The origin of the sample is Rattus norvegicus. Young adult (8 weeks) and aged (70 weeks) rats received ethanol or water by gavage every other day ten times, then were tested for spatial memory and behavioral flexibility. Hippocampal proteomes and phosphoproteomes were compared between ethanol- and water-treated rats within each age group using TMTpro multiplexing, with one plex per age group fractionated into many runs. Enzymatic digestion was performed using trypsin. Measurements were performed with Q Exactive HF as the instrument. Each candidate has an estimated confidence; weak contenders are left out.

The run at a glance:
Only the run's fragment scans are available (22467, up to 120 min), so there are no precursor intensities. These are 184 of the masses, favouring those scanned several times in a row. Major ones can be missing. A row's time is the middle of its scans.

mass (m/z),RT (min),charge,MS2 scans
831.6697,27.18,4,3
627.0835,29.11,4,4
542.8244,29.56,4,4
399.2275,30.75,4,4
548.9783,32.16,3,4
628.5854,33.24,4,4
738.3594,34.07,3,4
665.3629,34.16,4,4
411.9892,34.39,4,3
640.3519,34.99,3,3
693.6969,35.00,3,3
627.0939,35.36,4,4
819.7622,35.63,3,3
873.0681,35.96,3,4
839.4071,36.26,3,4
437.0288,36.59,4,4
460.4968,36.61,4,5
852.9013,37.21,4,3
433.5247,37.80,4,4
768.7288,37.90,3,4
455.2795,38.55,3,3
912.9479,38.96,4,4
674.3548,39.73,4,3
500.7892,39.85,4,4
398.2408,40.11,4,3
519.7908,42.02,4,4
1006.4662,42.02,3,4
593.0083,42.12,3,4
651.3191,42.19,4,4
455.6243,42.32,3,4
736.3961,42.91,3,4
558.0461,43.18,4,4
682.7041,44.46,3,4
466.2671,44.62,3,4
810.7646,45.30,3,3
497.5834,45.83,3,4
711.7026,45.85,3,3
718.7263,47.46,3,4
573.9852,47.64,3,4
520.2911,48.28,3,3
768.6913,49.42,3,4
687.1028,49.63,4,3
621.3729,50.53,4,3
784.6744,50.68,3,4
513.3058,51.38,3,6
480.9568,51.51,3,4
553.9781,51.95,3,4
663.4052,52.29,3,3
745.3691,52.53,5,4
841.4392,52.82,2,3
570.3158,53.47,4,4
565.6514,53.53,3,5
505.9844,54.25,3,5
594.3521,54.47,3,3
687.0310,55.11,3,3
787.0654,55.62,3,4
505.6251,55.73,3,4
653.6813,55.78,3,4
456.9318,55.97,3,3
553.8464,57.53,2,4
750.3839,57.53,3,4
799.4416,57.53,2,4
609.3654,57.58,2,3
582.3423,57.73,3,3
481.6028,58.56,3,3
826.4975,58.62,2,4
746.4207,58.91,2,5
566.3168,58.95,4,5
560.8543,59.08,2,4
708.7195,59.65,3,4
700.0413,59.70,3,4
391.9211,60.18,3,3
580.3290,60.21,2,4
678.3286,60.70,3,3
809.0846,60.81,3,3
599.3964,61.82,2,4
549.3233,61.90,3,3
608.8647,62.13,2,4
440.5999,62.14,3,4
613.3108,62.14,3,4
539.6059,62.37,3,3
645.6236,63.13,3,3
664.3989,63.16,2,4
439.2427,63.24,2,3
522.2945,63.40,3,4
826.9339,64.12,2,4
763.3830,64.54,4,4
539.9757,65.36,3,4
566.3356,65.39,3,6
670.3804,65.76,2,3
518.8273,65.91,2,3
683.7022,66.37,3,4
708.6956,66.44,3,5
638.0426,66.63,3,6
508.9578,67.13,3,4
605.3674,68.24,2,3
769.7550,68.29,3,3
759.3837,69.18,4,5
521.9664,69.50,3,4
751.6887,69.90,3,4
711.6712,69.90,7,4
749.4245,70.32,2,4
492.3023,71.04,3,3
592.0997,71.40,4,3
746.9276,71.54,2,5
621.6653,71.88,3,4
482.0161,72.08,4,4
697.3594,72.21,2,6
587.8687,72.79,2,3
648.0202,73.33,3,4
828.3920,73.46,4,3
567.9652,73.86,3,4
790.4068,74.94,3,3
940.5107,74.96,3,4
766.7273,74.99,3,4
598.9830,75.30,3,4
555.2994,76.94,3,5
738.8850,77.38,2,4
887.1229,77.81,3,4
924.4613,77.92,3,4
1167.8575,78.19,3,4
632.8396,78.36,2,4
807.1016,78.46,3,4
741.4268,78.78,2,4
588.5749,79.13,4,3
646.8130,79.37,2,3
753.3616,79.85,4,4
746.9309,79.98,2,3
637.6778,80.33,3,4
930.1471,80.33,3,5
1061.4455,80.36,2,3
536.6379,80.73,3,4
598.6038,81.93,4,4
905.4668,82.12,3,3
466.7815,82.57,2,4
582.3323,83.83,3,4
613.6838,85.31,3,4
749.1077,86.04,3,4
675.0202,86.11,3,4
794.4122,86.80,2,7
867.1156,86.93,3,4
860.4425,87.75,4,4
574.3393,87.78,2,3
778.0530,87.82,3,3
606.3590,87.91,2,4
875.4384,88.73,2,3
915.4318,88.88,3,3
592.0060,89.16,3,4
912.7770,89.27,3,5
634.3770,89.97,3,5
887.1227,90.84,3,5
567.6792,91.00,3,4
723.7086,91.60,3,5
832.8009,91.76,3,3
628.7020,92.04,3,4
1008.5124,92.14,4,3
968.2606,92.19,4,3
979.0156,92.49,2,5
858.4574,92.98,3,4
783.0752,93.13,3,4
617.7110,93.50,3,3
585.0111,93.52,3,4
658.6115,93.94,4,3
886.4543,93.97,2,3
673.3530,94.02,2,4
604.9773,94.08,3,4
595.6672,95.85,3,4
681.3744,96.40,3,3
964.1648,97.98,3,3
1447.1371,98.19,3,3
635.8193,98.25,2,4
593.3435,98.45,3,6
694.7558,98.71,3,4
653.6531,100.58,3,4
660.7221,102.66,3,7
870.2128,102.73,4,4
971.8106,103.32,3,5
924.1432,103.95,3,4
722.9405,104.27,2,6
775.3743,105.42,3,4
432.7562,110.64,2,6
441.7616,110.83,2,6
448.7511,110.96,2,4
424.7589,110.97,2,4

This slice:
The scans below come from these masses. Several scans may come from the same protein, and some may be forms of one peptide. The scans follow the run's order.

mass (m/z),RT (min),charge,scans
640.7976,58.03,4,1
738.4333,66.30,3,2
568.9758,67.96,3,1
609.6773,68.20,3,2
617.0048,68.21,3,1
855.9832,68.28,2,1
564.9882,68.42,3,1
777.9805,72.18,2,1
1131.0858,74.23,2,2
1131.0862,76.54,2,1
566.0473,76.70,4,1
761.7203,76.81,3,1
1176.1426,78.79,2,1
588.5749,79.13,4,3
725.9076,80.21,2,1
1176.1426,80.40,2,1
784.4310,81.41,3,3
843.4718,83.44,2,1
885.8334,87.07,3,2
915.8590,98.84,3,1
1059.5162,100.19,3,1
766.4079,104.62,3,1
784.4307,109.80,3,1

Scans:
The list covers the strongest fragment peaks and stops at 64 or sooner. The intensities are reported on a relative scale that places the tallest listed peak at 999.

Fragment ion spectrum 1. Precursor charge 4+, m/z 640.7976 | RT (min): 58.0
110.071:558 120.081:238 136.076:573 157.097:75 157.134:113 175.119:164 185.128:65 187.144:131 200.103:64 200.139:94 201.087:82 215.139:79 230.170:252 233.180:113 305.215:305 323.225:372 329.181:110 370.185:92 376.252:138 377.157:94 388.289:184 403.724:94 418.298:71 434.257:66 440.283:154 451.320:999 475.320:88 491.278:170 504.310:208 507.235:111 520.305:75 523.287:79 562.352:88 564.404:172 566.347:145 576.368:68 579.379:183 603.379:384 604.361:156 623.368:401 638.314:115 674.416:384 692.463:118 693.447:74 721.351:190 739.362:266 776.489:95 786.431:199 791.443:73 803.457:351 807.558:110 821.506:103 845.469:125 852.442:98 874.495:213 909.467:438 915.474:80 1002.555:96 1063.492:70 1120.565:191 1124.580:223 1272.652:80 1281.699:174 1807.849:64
Interpreted peaks: 175.119 y1 +R, 507.235 y4 +AC(+57.02)T, 1063.492 y10, 434.257 b1 +(+304.21)-E, 491.278 b2 +G, 604.361 b3 +I, 576.368 a3, 305.215 intact tag
Best hit: (+304.21)-EGIC(+57.02)GSC(+57.02)AMNINGGNTLAC(+57.02)TR - fairly confident
Another precursor seems to contribute: (+304.21)-AM(+15.99)DTLGVEYGDK(+304.21), charge 3, m/z 641.67; its peaks: 451.320 y1, 523.287 b2, 566.347 y2, 623.368 y3, 638.314 b3, 739.362 b4, 786.431 y4, 852.442 b5, 909.467 b6, 915.474 y5

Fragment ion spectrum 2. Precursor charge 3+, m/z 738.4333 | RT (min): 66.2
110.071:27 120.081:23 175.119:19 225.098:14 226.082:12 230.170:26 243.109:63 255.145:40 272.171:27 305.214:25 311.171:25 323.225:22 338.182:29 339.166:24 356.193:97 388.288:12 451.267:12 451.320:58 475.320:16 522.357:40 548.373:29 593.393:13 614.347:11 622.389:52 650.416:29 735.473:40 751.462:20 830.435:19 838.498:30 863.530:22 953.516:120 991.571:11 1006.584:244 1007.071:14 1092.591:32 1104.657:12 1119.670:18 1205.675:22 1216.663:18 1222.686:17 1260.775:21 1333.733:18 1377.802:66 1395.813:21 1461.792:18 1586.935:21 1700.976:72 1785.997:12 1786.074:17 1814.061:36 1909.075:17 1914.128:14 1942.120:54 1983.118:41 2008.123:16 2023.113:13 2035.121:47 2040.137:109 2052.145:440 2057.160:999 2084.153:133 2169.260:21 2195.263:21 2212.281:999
Interpreted peaks: 175.119 y1 +R, 272.171 y2 +P, 953.516 y8, 475.320 b2 +(+304.21)-GL, 622.389 b3 +F, 735.473 b4 +I, 863.530 b5 +Q, 1260.775 b8 +QLR, 1586.935 b11 +PTQ, 1700.976 b12 +N, 1814.061 b13 +L, 1942.120 b14 +Q, 255.145 y2-NH3, 1092.591 y9-NH3, 1205.675 y10-NH3, 1333.733 y11-NH3, 1461.792 y12-NH3, 1786.074 a13, 1914.128 a14, 120.081 imm(F), 305.214 intact tag
Best hit: (+304.21)-GLFIQQLRPTQNLQPR - confident

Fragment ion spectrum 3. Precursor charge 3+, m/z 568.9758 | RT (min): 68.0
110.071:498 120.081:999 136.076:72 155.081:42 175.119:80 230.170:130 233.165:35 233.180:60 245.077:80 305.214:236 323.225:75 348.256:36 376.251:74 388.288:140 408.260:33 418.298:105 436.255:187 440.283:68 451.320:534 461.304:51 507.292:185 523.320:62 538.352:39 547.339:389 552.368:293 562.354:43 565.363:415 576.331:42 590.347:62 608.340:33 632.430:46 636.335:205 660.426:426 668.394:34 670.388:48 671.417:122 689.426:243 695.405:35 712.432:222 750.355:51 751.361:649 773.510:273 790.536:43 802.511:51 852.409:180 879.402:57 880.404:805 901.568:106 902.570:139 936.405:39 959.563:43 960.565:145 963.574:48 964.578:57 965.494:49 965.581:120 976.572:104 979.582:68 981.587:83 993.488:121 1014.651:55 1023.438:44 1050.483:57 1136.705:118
Interpreted peaks: 451.320 y1 +K(+304.21), 565.363 y2 +N, 712.432 y3 +F, 436.255 b1 +(+304.21)-M, 507.292 b2 +A, 636.335 b3 +E, 751.361 b4 +D, 880.404 b5 +E, 993.488 b6 +L, 695.405 y3-NH3, 408.260 a1, 608.340 a3, 852.409 a5, 965.494 a6, 245.077 internal ED, 120.081 imm(F), 305.214 intact tag
Best hit: (+304.21)-MAEDELFNK(+304.21) - confident

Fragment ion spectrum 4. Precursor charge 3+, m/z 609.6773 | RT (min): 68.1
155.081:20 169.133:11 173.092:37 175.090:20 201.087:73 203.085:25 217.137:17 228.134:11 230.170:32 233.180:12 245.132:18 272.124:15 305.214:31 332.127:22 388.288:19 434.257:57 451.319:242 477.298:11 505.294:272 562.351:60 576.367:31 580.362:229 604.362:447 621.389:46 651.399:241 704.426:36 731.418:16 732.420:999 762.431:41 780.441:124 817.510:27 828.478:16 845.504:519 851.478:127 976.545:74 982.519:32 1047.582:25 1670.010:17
Interpreted peaks: 451.319 y1 +K(+304.21), 580.362 y2 +E, 651.399 y3 +A, 780.441 y4 +E, 851.478 y5 +A, 982.519 y6 +M, 434.257 b1 +(+304.21)-E, 505.294 b2 +A, 604.362 b3 +V, 732.420 b4 +Q, 845.504 b5 +L, 976.545 b6 +M, 1047.582 b7 +A, 562.351 y2-H2O, 762.431 y4-H2O, 828.478 b5-NH3, 477.298 a2, 576.367 a3, 704.426 a4, 817.510 a5, 173.092 internal AE-CO, 175.090 internal MA-CO, 201.087 internal AE, 203.085 internal MA, 217.137 internal LM-CO, 228.134 internal VQ, 245.132 internal LM, 272.124 internal AEA, 332.127 internal MAE, 305.214 intact tag
Best hit: (+304.21)-EAVQLMAEAEK(+304.21) - confident

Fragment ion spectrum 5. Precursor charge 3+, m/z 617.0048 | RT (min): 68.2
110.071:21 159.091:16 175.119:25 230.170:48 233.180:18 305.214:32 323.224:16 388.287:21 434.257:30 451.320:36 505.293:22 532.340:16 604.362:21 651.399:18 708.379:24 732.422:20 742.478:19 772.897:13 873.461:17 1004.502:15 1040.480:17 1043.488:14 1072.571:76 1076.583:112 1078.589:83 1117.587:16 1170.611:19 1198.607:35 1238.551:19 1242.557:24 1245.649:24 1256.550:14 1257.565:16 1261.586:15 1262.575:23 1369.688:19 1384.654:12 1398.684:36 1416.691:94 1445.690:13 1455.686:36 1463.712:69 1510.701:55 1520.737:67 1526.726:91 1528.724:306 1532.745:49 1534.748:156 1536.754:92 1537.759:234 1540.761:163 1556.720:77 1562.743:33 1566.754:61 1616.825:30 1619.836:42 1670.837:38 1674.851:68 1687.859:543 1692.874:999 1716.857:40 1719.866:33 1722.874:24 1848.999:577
Interpreted peaks: 451.320 y1 +K(+304.21), 651.399 y3 +AE, 873.461 y5 +AE(+21.98), 1004.502 y6 +M, 1117.587 y7 +L, 1245.649 y8 +Q, 708.379 y10^2 +AV, 434.257 b1 +(+304.21)-E, 505.293 b2 +A, 604.362 b3 +V, 732.422 b4 +Q, 1198.607 b8, 1398.684 b10 +AE, 1170.611 a8, 1848.999 p, 305.214 intact tag
Best hit: (+304.21)-EAVQLMAEAEK(+304.21) plus a sodium ion in place of a proton (+21.982 Da), site not determined - tentative

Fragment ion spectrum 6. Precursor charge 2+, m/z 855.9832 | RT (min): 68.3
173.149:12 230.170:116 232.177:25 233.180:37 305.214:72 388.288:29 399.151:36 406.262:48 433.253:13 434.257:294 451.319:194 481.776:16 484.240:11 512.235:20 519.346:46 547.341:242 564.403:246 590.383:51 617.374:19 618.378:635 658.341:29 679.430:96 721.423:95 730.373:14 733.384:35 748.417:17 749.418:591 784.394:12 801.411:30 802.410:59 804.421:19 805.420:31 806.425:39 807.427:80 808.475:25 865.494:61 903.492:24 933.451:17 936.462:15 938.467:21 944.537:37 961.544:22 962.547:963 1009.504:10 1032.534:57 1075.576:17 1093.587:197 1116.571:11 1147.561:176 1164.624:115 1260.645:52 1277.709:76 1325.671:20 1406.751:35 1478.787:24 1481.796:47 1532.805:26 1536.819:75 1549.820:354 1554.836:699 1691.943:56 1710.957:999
Interpreted peaks: 451.319 y1 +K(+304.21), 564.403 y2 +L, 679.430 y3 +D, 808.475 y4 +E, 865.494 y5 +G, 433.253 y5^2, 962.547 y6 +P, 481.776 y6^2, 1093.587 y7 +M, 1164.624 y8 +A, 1277.709 y9 +L, 434.257 b1 +(+304.21)-E, 547.341 b2 +L, 618.378 b3 +A, 749.418 b4 +M, 903.492 b6 +PG, 1032.534 b7 +E, 1147.561 b8 +D, 1260.645 b9 +L, 944.537 y6-H2O, 1075.576 y7-H2O, 406.262 a1, 519.346 a2, 590.383 a3, 721.423 a4, 1710.957 p, 399.151 internal PGED, 512.235 internal PGEDL, 305.214 intact tag
Best hit: (+304.21)-ELAMPGEDLK(+304.21) - confident

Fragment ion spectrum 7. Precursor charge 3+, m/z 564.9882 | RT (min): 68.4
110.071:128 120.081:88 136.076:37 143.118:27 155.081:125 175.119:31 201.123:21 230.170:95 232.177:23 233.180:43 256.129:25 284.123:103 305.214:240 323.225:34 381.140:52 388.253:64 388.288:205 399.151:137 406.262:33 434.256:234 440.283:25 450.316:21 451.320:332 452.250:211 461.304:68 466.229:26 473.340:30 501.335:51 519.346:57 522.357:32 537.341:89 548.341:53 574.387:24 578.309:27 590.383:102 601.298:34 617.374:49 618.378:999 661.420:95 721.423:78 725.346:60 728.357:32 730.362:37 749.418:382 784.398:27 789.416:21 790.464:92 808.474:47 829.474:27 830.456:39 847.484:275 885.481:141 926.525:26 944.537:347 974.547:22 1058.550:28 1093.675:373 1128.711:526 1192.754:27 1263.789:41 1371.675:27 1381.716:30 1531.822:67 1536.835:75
Against scan 6, this peptide measures about 18.01 Da lighter. Recurring here: scan 6's b1, b3, b4 and y1. Shifted by that mass: that scan's y3 to 661.420, y4 to 790.464, y5 to 847.484, y6 to 944.537.
Interpreted peaks: 451.320 y1 +K(+304.21), 661.420 y3 +D(-18.01)L, 790.464 y4 +E, 847.484 y5 +G, 944.537 y6 +P, 434.256 b1 +(+304.21)-E, 618.378 b3 +LA, 749.418 b4 +M, 829.474 y5-H2O, 830.456 y5-NH3, 926.525 y6-H2O, 1058.550 y7-NH3, 885.481 b6-H2O, 406.262 a1, 519.346 a2, 590.383 a3, 721.423 a4, 155.081 internal PG, 284.123 internal PGE, 381.140 internal PGED(-18.01), 305.214 intact tag
Best hit: (+304.21)-ELAMPGED(-18.01)LK(+304.21) - leaning; alternatively (+304.21)-ELAMPGE(-18.01)DLK(+304.21) - doubtful
Localization is not certain.

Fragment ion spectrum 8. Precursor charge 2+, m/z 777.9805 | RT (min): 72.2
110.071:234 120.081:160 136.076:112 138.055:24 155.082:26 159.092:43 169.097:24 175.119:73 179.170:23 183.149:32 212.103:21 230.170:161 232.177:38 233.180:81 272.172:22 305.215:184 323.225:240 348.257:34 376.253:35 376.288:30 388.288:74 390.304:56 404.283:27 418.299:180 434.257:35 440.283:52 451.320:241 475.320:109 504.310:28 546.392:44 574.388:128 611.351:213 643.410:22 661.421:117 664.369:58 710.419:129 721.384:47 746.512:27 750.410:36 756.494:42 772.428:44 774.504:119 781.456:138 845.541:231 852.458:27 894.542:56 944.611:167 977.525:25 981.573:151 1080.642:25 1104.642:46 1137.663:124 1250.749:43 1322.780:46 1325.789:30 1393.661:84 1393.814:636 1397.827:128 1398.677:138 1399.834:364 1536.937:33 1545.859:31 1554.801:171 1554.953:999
Interpreted peaks: 451.320 y1 +K(+304.21), 611.351 y2 +C(+57.02), 710.419 y3 +V, 781.456 y4 +A, 894.542 y5 +L, 981.573 y6 +S, 1080.642 y7 +V, 1137.663 y8 +G, 418.299 b1 +(+304.21)-L, 475.320 b2 +G, 574.388 b3 +V, 661.421 b4 +S, 774.504 b5 +L, 845.541 b6 +A, 944.611 b7 +V, 1104.642 b8 +C(+57.02), 643.410 b4-H2O, 756.494 b5-H2O, 390.304 a1, 546.392 a3, 746.512 a5, 1554.953 p, 305.215 intact tag
Best hit: (+304.21)-LGVSLAVC(+57.02)K(+304.21) - confident

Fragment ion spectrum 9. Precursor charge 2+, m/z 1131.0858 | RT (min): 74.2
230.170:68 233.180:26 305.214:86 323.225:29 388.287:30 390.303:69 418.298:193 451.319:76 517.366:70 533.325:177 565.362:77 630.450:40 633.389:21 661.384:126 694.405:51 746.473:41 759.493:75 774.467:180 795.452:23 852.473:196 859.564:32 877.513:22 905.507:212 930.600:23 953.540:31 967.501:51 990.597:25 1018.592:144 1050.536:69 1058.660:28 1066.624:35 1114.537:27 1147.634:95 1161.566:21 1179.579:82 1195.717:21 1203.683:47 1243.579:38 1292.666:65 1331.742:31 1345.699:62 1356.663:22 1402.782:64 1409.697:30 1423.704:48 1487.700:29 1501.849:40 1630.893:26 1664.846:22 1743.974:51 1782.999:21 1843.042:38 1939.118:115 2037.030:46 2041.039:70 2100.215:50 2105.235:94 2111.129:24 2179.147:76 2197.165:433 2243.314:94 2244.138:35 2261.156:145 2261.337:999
Interpreted peaks: 451.319 y1 +K(+304.21), 565.362 y2 +N, 694.405 y3 +E, 795.452 y4 +T, 852.473 y5 +G, 967.501 y6 +D, 1114.537 y7 +M(+15.99), 1243.579 y8 +E, 1356.663 y9 +I, 1487.700 y10 +M, 418.298 b1 +(+304.21)-I, 533.325 b2 +D, 661.384 b3 +Q, 774.467 b4 +L, 905.507 b5 +M, 1018.592 b6 +I, 1147.634 b7 +E, 1409.697 b9 +M(+15.99)D, 1050.536 y7-CH4SO, 1179.579 y8-CH4SO, 1292.666 y9-CH4SO, 1423.704 y10-CH4SO, 1664.846 y12-CH4SO, 1345.699 b9-CH4SO, 390.303 a1, 633.389 a3, 746.473 a4, 877.513 a5, 990.597 a6, 2261.156 p, 305.214 intact tag
Best hit: (+304.21)-IDQLMIEM(+15.99)DGTENK(+304.21) - confident

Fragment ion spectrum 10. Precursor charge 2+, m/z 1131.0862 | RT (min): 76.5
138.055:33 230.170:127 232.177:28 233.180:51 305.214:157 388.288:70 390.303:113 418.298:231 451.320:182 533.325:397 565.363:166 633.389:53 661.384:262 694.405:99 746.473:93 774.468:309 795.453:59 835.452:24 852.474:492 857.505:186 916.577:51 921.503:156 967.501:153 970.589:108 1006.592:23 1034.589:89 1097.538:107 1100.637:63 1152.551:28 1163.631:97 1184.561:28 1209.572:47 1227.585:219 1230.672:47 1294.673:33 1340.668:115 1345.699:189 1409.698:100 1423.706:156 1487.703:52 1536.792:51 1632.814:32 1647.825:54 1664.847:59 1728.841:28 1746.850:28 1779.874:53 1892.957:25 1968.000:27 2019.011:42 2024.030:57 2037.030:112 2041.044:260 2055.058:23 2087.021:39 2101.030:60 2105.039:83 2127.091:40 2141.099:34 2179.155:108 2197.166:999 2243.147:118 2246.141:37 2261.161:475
Same precursor as scan 9, but 2 min later. A modification may sit on another residue here, which would move the fragments between the two sites. The peaks in common include scan 9's b9, y1, y2, y3, y4, y5, y6 and y10.
Interpreted peaks: 451.320 y1 +K(+304.21), 565.363 y2 +N, 694.405 y3 +E, 795.453 y4 +T, 852.474 y5 +G, 967.501 y6 +D, 1227.585 y8 +EM, 1340.668 y9 +I, 1487.703 y10 +M(+15.99), 1728.841 y12 +QL, 418.298 b1 +(+304.21)-I, 533.325 b2 +D, 661.384 b3 +Q, 774.468 b4 +L, 921.503 b5 +M(+15.99), 1034.589 b6 +I, 1163.631 b7 +E, 1294.673 b8 +M, 1409.698 b9 +D, 835.452 y5-NH3, 1209.572 y8-H2O, 1423.706 y10-CH4SO, 1536.792 y11-CH4SO, 1664.847 y12-CH4SO, 1779.874 y13-CH4SO, 857.505 b5-CH4SO, 970.589 b6-CH4SO, 1230.672 b8-CH4SO, 1345.699 b9-CH4SO, 1632.814 b12-CH4SO, 1746.850 b13-CH4SO, 390.303 a1, 633.389 a3, 746.473 a4, 1006.592 a6, 2261.161 p, 305.214 intact tag
Best hit: (+304.21)-IDQLM(+15.99)IEMDGTENK(+304.21) - confident

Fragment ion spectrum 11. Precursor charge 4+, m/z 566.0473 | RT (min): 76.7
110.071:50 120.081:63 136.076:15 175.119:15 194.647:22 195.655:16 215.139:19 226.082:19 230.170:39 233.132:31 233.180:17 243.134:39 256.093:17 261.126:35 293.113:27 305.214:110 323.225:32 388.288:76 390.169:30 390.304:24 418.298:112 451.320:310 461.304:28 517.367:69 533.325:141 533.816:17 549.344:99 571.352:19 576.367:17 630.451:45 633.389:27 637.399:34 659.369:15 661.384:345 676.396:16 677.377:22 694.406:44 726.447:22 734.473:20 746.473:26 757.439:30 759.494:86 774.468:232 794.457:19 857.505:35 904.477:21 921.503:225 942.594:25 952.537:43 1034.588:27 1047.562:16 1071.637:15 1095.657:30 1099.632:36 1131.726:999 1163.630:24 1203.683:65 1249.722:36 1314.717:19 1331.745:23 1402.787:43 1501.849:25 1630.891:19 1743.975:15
Same neutral mass as scan 10, at another charge and at about the same time. The peaks in common include scan 10's b2, b3, b4, b5, b6, b7, y1 and y3.
Interpreted peaks: 451.320 y1 +K(+304.21), 694.406 y3 +EN, 418.298 b1 +(+304.21)-I, 533.325 b2 +D, 661.384 b3 +Q, 774.468 b4 +L, 921.503 b5 +M(+15.99), 1034.588 b6 +I, 1163.630 b7 +E, 676.396 y3-H2O, 677.377 y3-NH3, 757.439 b4-NH3, 857.505 b5-CH4SO, 904.477 b5-NH3, 1099.632 b7-CH4SO, 390.304 a1, 633.389 a3, 746.473 a4, 390.169 internal M(+15.99)IE, 305.214 intact tag
Best hit: (+304.21)-IDQLM(+15.99)IEMDGTENK(+304.21) - confident

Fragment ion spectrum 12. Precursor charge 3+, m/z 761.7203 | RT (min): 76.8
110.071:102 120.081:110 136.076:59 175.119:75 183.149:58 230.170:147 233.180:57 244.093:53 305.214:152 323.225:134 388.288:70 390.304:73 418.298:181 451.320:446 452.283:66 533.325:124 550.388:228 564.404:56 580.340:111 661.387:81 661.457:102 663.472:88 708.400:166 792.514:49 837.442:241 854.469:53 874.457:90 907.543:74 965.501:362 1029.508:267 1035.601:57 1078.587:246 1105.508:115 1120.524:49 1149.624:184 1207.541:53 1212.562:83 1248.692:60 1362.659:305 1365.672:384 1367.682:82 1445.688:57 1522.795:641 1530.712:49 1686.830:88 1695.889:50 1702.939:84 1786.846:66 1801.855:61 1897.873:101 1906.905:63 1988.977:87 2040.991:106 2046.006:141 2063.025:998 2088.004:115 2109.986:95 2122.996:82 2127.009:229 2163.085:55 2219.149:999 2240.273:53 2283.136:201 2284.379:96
Interpreted peaks: 451.320 y1 +K(+304.21), 1120.524 y7, 1362.659 y9 +IE, 418.298 b1 +(+304.21)-I, 533.325 b2 +D, 661.387 b3 +Q, 1445.688 y10-CH4SO, 1686.830 y12-CH4SO, 1801.855 y13-CH4SO, 1367.682 b9-CH4SO, 390.304 a1, 2283.136 p, 305.214 intact tag
Best hit: (+304.21)-IDQLM(+15.99)IEMDGTENK(+304.21) with a sodium ion in place of a proton (+21.982 Da) (unlocalised) - tentative

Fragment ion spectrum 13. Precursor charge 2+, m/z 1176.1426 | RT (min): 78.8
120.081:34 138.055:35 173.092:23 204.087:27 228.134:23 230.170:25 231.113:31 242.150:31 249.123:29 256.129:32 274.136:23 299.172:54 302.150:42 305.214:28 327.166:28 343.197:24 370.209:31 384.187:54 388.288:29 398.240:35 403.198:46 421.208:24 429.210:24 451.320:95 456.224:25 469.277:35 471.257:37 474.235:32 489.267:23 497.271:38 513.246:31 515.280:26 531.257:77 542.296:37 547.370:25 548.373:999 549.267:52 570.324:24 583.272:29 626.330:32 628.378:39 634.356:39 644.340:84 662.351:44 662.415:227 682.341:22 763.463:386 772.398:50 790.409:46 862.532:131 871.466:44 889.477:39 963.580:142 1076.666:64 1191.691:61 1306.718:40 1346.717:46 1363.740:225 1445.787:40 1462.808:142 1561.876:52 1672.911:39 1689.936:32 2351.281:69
Interpreted peaks: 451.320 y1 +K(+304.21), 548.373 y2 +P, 662.415 y3 +N, 763.463 y4 +T, 862.532 y5 +V, 963.580 y6 +T, 1076.666 y7 +L, 1191.691 y8 +D, 1306.718 y9 +D, 1363.740 y10 +G, 1462.808 y11 +V, 1561.876 y12 +V, 1689.936 y13 +Q, 249.123 b2 +FT, 421.208 b4 +AT, 549.267 b6 +AG, 662.351 b7 +I, 790.409 b8 +Q, 889.477 b9 +V, 1346.717 y10-NH3, 1445.787 y11-NH3, 1672.911 y13-NH3, 231.113 b2-H2O, 302.150 b3-H2O, 403.198 b4-H2O, 474.235 b5-H2O, 531.257 b6-H2O, 644.340 b7-H2O, 772.398 b8-H2O, 871.466 b9-H2O, 634.356 a7, 2351.281 p, 173.092 internal TA, 228.134 internal QV, 242.150 internal IQ, 299.172 internal GIQ, 343.197 internal TAGI, 370.209 internal AGIQ, 398.240 internal GIQV, 120.081 imm(F), 305.214 intact tag
Best hit: FTATAGIQVVGDDLTVTNPK(+304.21) - confident

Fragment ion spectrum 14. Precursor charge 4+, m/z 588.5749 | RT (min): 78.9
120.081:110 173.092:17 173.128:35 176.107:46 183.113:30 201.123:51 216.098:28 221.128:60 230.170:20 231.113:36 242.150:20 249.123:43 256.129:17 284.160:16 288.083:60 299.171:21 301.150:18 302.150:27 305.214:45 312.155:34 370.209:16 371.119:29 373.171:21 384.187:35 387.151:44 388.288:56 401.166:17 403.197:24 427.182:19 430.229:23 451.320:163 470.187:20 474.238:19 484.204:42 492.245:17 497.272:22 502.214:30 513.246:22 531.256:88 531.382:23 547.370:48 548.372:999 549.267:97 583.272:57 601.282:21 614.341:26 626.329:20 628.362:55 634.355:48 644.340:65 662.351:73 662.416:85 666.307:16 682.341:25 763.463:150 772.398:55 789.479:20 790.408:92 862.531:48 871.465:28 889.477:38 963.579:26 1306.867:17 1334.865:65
Same neutral mass as scan 13, in a different charge state and at about the same time. Shared peaks include that scan's b8, b9, y1, y2, y3, y4, y5 and y6.
Interpreted peaks: 451.320 y1 +K(+304.21), 548.372 y2 +P, 662.416 y3 +N, 763.463 y4 +T, 862.531 y5 +V, 963.579 y6 +T, 249.123 b2 +FT, 492.245 b5 +ATA, 549.267 b6 +G, 662.351 b7 +I, 790.408 b8 +Q, 889.477 b9 +V, 231.113 b2-H2O, 302.150 b3-H2O, 403.197 b4-H2O, 474.238 b5-H2O, 531.256 b6-H2O, 644.340 b7-H2O, 772.398 b8-H2O, 871.465 b9-H2O, 221.128 a2, 634.355 a7, 173.092 internal TA, 173.128 internal TV-CO, 183.113 internal TV-H2O, 201.123 internal TV, 216.098 internal TN, 242.150 internal IQ, 288.083 internal GDD, 299.171 internal GIQ, 301.150 internal ATAG, 370.209 internal AGIQ, 387.151 internal VGDD, 401.166 internal GDDL, 120.081 imm(F), 305.214 intact tag
Best hit: FTATAGIQVVGDDLTVTNPK(+304.21) - confident

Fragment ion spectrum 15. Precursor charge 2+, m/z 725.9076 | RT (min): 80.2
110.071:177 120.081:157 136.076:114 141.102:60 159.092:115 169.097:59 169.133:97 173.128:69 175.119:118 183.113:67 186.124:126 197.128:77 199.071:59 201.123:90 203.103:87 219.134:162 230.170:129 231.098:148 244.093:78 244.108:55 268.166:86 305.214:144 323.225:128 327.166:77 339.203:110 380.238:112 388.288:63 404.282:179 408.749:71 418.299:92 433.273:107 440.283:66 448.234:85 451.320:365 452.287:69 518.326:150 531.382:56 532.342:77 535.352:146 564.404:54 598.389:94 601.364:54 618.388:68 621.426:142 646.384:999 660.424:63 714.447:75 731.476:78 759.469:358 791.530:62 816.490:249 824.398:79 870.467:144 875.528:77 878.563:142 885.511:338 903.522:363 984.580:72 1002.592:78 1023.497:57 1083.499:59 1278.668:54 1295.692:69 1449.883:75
Interpreted peaks: 219.134 y2 +SL, 404.282 b1 +(+304.21)-V, 518.326 b2 +N, 646.384 b3 +Q, 759.469 b4 +I, 816.490 b5 +G, 903.522 b6 +S, 1002.592 b7 +V, 201.123 y2-H2O, 885.511 b6-H2O, 984.580 b7-H2O, 618.388 a3, 731.476 a4, 875.528 a6, 305.214 intact tag
Best hit: (+304.21)-VNQIGSVTESL - leaning; alternatively (+304.21)-VNQIGSVTESI - doubtful
The sequence fits with Ile and with Leu.

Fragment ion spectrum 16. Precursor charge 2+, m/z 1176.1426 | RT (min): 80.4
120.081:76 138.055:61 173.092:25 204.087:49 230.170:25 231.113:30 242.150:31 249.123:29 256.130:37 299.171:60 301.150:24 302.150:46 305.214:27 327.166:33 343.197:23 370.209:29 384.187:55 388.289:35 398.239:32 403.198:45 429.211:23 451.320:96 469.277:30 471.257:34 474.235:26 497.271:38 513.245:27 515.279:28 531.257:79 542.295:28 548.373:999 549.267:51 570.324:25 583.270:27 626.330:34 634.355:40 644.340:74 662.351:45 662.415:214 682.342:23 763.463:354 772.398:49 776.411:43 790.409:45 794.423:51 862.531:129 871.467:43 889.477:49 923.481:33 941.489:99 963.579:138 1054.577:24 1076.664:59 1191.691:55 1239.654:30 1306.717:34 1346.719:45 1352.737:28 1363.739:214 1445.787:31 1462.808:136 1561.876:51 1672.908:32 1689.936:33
Same precursor as scan 13, but 2 min later. Recurring here: that scan's y6, y7, y8, y9, y10, y11, y12 and y13.
Interpreted peaks: 451.320 y1 +K(+304.21), 548.373 y2 +P, 662.415 y3 +N, 763.463 y4 +T, 862.531 y5 +V, 963.579 y6 +T, 1076.664 y7 +L, 1191.691 y8 +D, 1306.717 y9 +D, 1363.739 y10 +G, 1462.808 y11 +V, 1561.876 y12 +V, 1689.936 y13 +Q, 249.123 b2 +FT, 549.267 b6, 662.351 b7 +I, 790.409 b8 +Q, 889.477 b9 +V, 1346.719 y10-NH3, 1445.787 y11-NH3, 1672.908 y13-NH3, 231.113 b2-H2O, 302.150 b3-H2O, 403.198 b4-H2O, 474.235 b5-H2O, 531.257 b6-H2O, 644.340 b7-H2O, 772.398 b8-H2O, 871.467 b9-H2O, 634.355 a7, 173.092 internal TA, 242.150 internal IQ, 299.171 internal GIQ, 301.150 internal ATAG, 343.197 internal TAGI, 370.209 internal AGIQ, 398.239 internal GIQV, 120.081 imm(F), 305.214 intact tag
Best hit: FTATAGIQVVGDDLTVTNPK(+304.21) - confident

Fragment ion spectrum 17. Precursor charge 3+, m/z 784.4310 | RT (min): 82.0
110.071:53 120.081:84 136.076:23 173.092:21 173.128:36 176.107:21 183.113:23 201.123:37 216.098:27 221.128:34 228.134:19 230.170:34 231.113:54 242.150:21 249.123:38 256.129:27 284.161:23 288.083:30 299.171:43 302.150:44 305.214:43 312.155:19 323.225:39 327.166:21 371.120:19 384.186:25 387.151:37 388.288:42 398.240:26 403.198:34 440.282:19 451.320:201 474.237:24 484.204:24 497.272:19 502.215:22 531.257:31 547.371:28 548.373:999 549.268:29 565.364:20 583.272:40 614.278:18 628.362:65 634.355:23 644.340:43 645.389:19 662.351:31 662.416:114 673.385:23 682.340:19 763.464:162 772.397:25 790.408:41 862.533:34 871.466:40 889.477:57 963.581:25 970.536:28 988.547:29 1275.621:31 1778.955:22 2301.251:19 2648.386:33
Same neutral mass as scan 13, in a different charge state, but 3 min later. The peaks in common include that scan's b8, b9, y1, y2, y3, y4, y5 and y6.
Interpreted peaks: 451.320 y1 +K(+304.21), 548.373 y2 +P, 662.416 y3 +N, 763.464 y4 +T, 862.533 y5 +V, 963.581 y6 +T, 249.123 b2 +FT, 549.268 b6, 662.351 b7 +I, 790.408 b8 +Q, 889.477 b9 +V, 988.547 b10 +V, 1275.621 b13 +GDD, 645.389 y3-NH3, 231.113 b2-H2O, 302.150 b3-H2O, 403.198 b4-H2O, 474.237 b5-H2O, 531.257 b6-H2O, 644.340 b7-H2O, 772.397 b8-H2O, 871.466 b9-H2O, 970.536 b10-H2O, 221.128 a2, 634.355 a7, 173.092 internal TA, 173.128 internal TV-CO, 183.113 internal TV-H2O, 201.123 internal TV, 216.098 internal TN, 228.134 internal QV, 242.150 internal IQ, 288.083 internal GDD, 299.171 internal GIQ, 387.151 internal VGDD, 398.240 internal GIQV, 120.081 imm(F), 305.214 intact tag
Best hit: FTATAGIQVVGDDLTVTNPK(+304.21) - confident

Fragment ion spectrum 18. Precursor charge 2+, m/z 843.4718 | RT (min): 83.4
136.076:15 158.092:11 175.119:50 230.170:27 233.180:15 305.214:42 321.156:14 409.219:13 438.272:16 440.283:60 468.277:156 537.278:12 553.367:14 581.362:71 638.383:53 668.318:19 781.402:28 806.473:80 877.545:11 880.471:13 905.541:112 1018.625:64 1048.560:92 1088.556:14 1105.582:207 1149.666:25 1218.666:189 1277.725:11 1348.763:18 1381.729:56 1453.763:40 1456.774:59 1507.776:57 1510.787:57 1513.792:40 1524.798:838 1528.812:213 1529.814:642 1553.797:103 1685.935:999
Interpreted peaks: 175.119 y1 +R, 409.219 y3 +AY, 537.278 y4 +Q, 668.318 y5 +M, 781.402 y6 +L, 880.471 y7 +V, 1048.560 y9 +PA, 1105.582 y10 +G, 1218.666 y11 +L, 468.277 b1 +(+304.21)-Y, 581.362 b2 +L, 638.383 b3 +G, 806.473 b5 +PA, 905.541 b6 +V, 1018.625 b7 +L, 1149.666 b8 +M, 1277.725 b9 +Q, 1348.763 b10 +A, 158.092 y1-NH3, 321.156 y2-NH3, 1088.556 y10-NH3, 440.283 a1, 553.367 a2, 877.545 a6, 1685.935 p, 136.076 imm(Y), 305.214 intact tag
Best hit: (+304.21)-YLGPAVLMQAYR - confident

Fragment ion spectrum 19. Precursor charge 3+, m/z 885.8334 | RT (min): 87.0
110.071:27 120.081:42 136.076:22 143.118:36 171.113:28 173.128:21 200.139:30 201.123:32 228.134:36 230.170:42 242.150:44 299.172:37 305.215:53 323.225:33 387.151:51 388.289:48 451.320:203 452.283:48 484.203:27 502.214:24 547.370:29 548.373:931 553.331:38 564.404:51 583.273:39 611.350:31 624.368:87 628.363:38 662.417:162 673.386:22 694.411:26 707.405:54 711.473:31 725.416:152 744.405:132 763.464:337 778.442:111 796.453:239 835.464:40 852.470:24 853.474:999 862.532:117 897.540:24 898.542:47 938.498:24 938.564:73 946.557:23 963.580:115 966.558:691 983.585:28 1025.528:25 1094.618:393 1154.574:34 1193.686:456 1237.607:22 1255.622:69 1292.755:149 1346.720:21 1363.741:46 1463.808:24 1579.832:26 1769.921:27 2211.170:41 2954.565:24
Against scan 17, the neutral mass is about 304.21 Da heavier. The peaks in common include scan 17's y1, y2, y3, y4, y5 and y6. Shifted by that mass: scan 17's b2 to 553.331, b6 to 853.474, b7 to 966.558, b8 to 1094.618, b9 to 1193.686.
Interpreted peaks: 451.320 y1 +K(+304.21), 548.373 y2 +P, 662.417 y3 +N, 763.464 y4 +T, 862.532 y5 +V, 963.580 y6 +T, 1363.741 y10, 452.283 b1 +(+304.21)-F, 553.331 b2 +T, 624.368 b3 +A, 725.416 b4 +T, 796.453 b5 +A, 853.474 b6 +G, 966.558 b7 +I, 1094.618 b8 +Q, 1193.686 b9 +V, 1292.755 b10 +V, 1579.832 b13 +GDD, 946.557 y6-NH3, 1346.720 y10-NH3, 707.405 b4-H2O, 778.442 b5-H2O, 835.464 b6-H2O, 938.564 a7, 143.118 internal GI-CO, 171.113 internal GI, 173.128 internal TV-CO, 200.139 internal QV-CO, 201.123 internal TV, 228.134 internal QV, 242.150 internal IQ, 299.172 internal GIQ, 387.151 internal VGDD, 120.081 imm(F), 305.215 intact tag
Best hit: (+304.21)-FTATAGIQVVGDDLTVTNPK(+304.21) - confident

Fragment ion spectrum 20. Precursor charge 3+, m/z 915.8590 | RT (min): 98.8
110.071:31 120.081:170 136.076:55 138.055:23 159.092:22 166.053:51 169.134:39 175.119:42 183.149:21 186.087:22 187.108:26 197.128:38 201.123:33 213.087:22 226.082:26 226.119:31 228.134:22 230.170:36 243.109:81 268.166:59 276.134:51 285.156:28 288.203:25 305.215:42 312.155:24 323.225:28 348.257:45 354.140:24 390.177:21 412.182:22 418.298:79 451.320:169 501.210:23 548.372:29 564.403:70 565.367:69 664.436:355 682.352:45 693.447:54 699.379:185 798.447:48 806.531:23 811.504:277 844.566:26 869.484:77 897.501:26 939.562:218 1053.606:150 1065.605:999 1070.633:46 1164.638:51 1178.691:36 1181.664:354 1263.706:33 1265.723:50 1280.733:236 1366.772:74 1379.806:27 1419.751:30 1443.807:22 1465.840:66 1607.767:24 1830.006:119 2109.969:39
Interpreted peaks: 175.119 y1 +R, 288.203 y2 +I, 699.379 y6, 798.447 y7 +V, 869.484 y8 +A, 1065.605 y10 +PV, 1178.691 y11 +I, 1265.723 y12 +S, 1366.772 y13 +T, 1465.840 y14 +V, 1164.638 y21^2, 418.298 b1 +(+304.21)-I, 565.367 b2 +F, 664.436 b3 +V, 811.504 b4 +F, 939.562 b5 +Q, 1053.606 b6 +N, 1181.664 b7 +Q, 1280.733 b8 +V, 1379.806 b9 +V, 682.352 y6-NH3, 1263.706 b8-NH3, 169.134 internal PV-CO, 186.087 internal QG, 197.128 internal PV, 201.123 internal VT, 226.119 internal PQ, 228.134 internal QV, 243.109 internal QN, 268.166 internal PVA, 276.134 internal FQ, 390.177 internal FQN, 412.182 internal PQGE, 120.081 imm(F), 305.215 intact tag
Best hit: (+304.21)-IFVFQNQVVTSIPVAVPQGEIR - confident

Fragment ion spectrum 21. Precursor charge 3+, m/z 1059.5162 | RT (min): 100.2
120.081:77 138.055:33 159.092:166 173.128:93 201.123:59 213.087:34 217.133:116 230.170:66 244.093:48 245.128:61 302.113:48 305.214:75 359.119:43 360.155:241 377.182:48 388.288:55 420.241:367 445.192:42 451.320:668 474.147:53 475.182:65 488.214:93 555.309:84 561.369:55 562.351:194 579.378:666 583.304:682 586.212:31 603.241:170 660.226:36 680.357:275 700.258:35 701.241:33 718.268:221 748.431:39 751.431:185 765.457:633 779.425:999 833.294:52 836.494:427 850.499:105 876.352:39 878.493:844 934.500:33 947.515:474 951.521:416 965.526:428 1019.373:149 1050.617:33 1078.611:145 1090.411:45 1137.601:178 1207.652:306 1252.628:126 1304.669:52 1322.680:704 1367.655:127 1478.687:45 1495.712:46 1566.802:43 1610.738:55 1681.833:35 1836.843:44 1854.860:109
Interpreted peaks: 451.320 y1 +K(+304.21), 579.378 y2 +Q, 765.457 y3 +W, 836.494 y4 +A, 951.521 y5 +D, 1137.601 y6 +W, 1252.628 y7 +D, 1367.655 y8 +D, 1495.712 y9 +Q, 1610.738 y10 +D, 1854.860 y12 +PF, 420.241 b1 +(+304.21)-D, 583.304 b2 +Y, 680.357 b3 +P, 779.425 b4 +V, 878.493 b5 +V, 965.526 b6 +S, 1078.611 b7 +I, 1207.652 b8 +E, 1322.680 b9 +D, 1566.802 b11 +PF, 1681.833 b12 +D, 561.369 y2-H2O, 562.351 y2-NH3, 748.431 y3-NH3, 934.500 y5-NH3, 1478.687 y9-NH3, 1836.843 y12-H2O, 947.515 b6-H2O, 1304.669 b9-H2O, 555.309 a2, 751.431 a4, 850.499 a5, 1050.617 a7, 173.128 internal SI-CO, 201.123 internal SI, 213.087 internal DP, 217.133 internal PF-CO, 244.093 internal DQ, 245.128 internal PF, 302.113 internal DW, 359.119 internal DQD, 360.155 internal DPF, 445.192 internal SIED, 474.147 internal DQDD, 475.182 internal DPFD, 488.214 internal PFDQ, 603.241 internal PFDQD, 718.268 internal PFDQDD, 120.081 imm(F), 159.092 imm(W), 305.214 intact tag
Best hit: (+304.21)-DYPVVSIEDPFDQDDWDAWQK(+304.21) - confident

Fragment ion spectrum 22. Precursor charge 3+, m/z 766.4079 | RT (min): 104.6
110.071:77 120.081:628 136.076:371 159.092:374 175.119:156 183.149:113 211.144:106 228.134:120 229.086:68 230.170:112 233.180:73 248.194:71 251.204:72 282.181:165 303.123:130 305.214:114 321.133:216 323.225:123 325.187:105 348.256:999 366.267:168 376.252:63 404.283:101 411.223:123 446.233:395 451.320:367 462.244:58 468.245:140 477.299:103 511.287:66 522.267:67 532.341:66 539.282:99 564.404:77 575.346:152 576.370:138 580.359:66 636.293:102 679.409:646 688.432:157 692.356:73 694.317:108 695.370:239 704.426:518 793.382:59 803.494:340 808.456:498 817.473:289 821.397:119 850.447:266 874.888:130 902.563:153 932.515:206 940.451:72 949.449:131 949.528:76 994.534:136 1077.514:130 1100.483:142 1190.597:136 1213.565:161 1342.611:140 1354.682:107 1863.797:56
Interpreted peaks: 175.119 y1 +R, 462.244 y3 +TW, 692.356 y5 +MV, 821.397 y6 +E, 949.449 y7 +Q, 1077.514 y8 +Q, 1190.597 y9 +L, 477.299 b2 +(+304.21)-TA, 695.370 b4 +SM, 808.456 b5 +L, 994.534 b6 +W, 159.092 imm(W), 305.214 intact tag
Best hit: (+304.21)-TASMLWLLQQEMVTWR - confident

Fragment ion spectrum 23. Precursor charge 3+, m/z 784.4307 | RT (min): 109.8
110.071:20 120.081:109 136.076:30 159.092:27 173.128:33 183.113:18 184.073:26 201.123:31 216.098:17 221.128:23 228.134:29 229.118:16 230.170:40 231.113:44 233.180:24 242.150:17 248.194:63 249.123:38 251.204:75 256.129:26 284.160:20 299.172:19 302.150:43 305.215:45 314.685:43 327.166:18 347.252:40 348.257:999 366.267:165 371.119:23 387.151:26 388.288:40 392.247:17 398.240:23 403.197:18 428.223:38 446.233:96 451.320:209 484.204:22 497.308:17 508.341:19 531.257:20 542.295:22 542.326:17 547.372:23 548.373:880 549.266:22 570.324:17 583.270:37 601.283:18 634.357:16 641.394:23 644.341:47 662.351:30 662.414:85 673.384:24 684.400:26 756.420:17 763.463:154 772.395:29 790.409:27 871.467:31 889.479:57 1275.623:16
The same neutral mass as scan 14, in a different charge state, but 31 min later. The peaks in common include that scan's b6, b7, b8, b9, y1, y2, y3 and y4.
Interpreted peaks: 451.320 y1 +K(+304.21), 548.373 y2 +P, 662.414 y3 +N, 763.463 y4 +T, 249.123 b2 +FT, 549.266 b6, 662.351 b7 +I, 790.409 b8 +Q, 889.479 b9 +V, 1275.623 b13, 231.113 b2-H2O, 302.150 b3-H2O, 403.197 b4-H2O, 531.257 b6-H2O, 644.341 b7-H2O, 772.395 b8-H2O, 871.467 b9-H2O, 221.128 a2, 634.357 a7, 173.128 internal TV-CO, 183.113 internal TV-H2O, 201.123 internal TV, 216.098 internal TN, 228.134 internal QV, 229.118 internal DL, 242.150 internal IQ, 299.172 internal GIQ, 387.151 internal VGDD, 398.240 internal GIQV, 120.081 imm(F), 305.215 intact tag
Best hit: FTATAGIQVVGDDLTVTNPK(+304.21) - confident

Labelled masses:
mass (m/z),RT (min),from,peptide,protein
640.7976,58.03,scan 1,(+304.21)-EGIC(+57.02)GSC(+57.02)AMNINGGNTLAC(+57.02)TR,Sdhb
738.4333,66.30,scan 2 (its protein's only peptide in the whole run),(+304.21)-GLFIQQLRPTQNLQPR,Dapk1 (rests on one peptide)
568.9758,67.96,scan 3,(+304.21)-MAEDELFNK(+304.21),Nup107
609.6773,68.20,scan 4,(+304.21)-EAVQLMAEAEK(+304.21),Napb
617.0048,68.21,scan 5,(+304.21)-EAVQLMAEAEK(+304.21) with a sodium ion in place of a proton (+21.982 Da); the site is not settled (only a guess),"Napb, if the peptide is right"
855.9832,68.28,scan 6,(+304.21)-ELAMPGEDLK(+304.21),Tufm
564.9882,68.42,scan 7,(+304.21)-ELAMPGED(-18.01)LK(+304.21) (site uncertain),Tufm
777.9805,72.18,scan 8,(+304.21)-LGVSLAVC(+57.02)K(+304.21),Eno1 (or a close relative)
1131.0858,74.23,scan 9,(+304.21)-IDQLMIEM(+15.99)DGTENK(+304.21),Eno1
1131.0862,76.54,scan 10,(+304.21)-IDQLM(+15.99)IEMDGTENK(+304.21),Eno1
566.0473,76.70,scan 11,(+304.21)-IDQLM(+15.99)IEMDGTENK(+304.21),Eno1
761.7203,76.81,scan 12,(+304.21)-IDQLM(+15.99)IEMDGTENK(+304.21) with a sodium ion in place of a proton (+21.982 Da); the site is not settled (only a guess),"Eno1, if the peptide is right"
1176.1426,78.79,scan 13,FTATAGIQVVGDDLTVTNPK(+304.21),Eno1
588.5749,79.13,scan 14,FTATAGIQVVGDDLTVTNPK(+304.21),Eno1
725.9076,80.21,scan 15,(+304.21)-VNQIGSVTESL (I or L uncertain),Eno1 (or a close relative)
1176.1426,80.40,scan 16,FTATAGIQVVGDDLTVTNPK(+304.21),Eno1
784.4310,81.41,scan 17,FTATAGIQVVGDDLTVTNPK(+304.21),Eno1
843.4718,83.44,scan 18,(+304.21)-YLGPAVLMQAYR,Sdhb
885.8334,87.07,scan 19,(+304.21)-FTATAGIQVVGDDLTVTNPK(+304.21),Eno1
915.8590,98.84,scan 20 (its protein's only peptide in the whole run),(+304.21)-IFVFQNQVVTSIPVAVPQGEIR,Tmem231 (rests on one peptide)
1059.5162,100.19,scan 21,(+304.21)-DYPVVSIEDPFDQDDWDAWQK(+304.21),Eno1
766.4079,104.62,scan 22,(+304.21)-TASMLWLLQQEMVTWR,Nup107
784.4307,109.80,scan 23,FTATAGIQVVGDDLTVTNPK(+304.21),Eno1

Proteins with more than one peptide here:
- Scans 1 and 18: 2 peptides of Succinate dehydrogenase [ubiquinone] iron-sulfur subunit, mitochondrial (Sdhb, P21913). These scans cover residues 97-117 and 208-219 of its 282 residues.
- Scans 3 and 22: 2 peptides of Nuclear pore complex protein Nup107 (Nup107, P52590). These scans cover residues 206-221 and 415-423 of its 926 residues.
- Scans 8, 9, 10, 11, 13, 14, 15, 16, 17, 19, 21 and 23: 5 peptides of Alpha-enolase (Eno1, P04764). These scans cover residues 90-103, 112-120, 286-326 and 344-354 of its 434 residues. 2 of the peptides could also come from a close relative. Scan 12 may belong here too.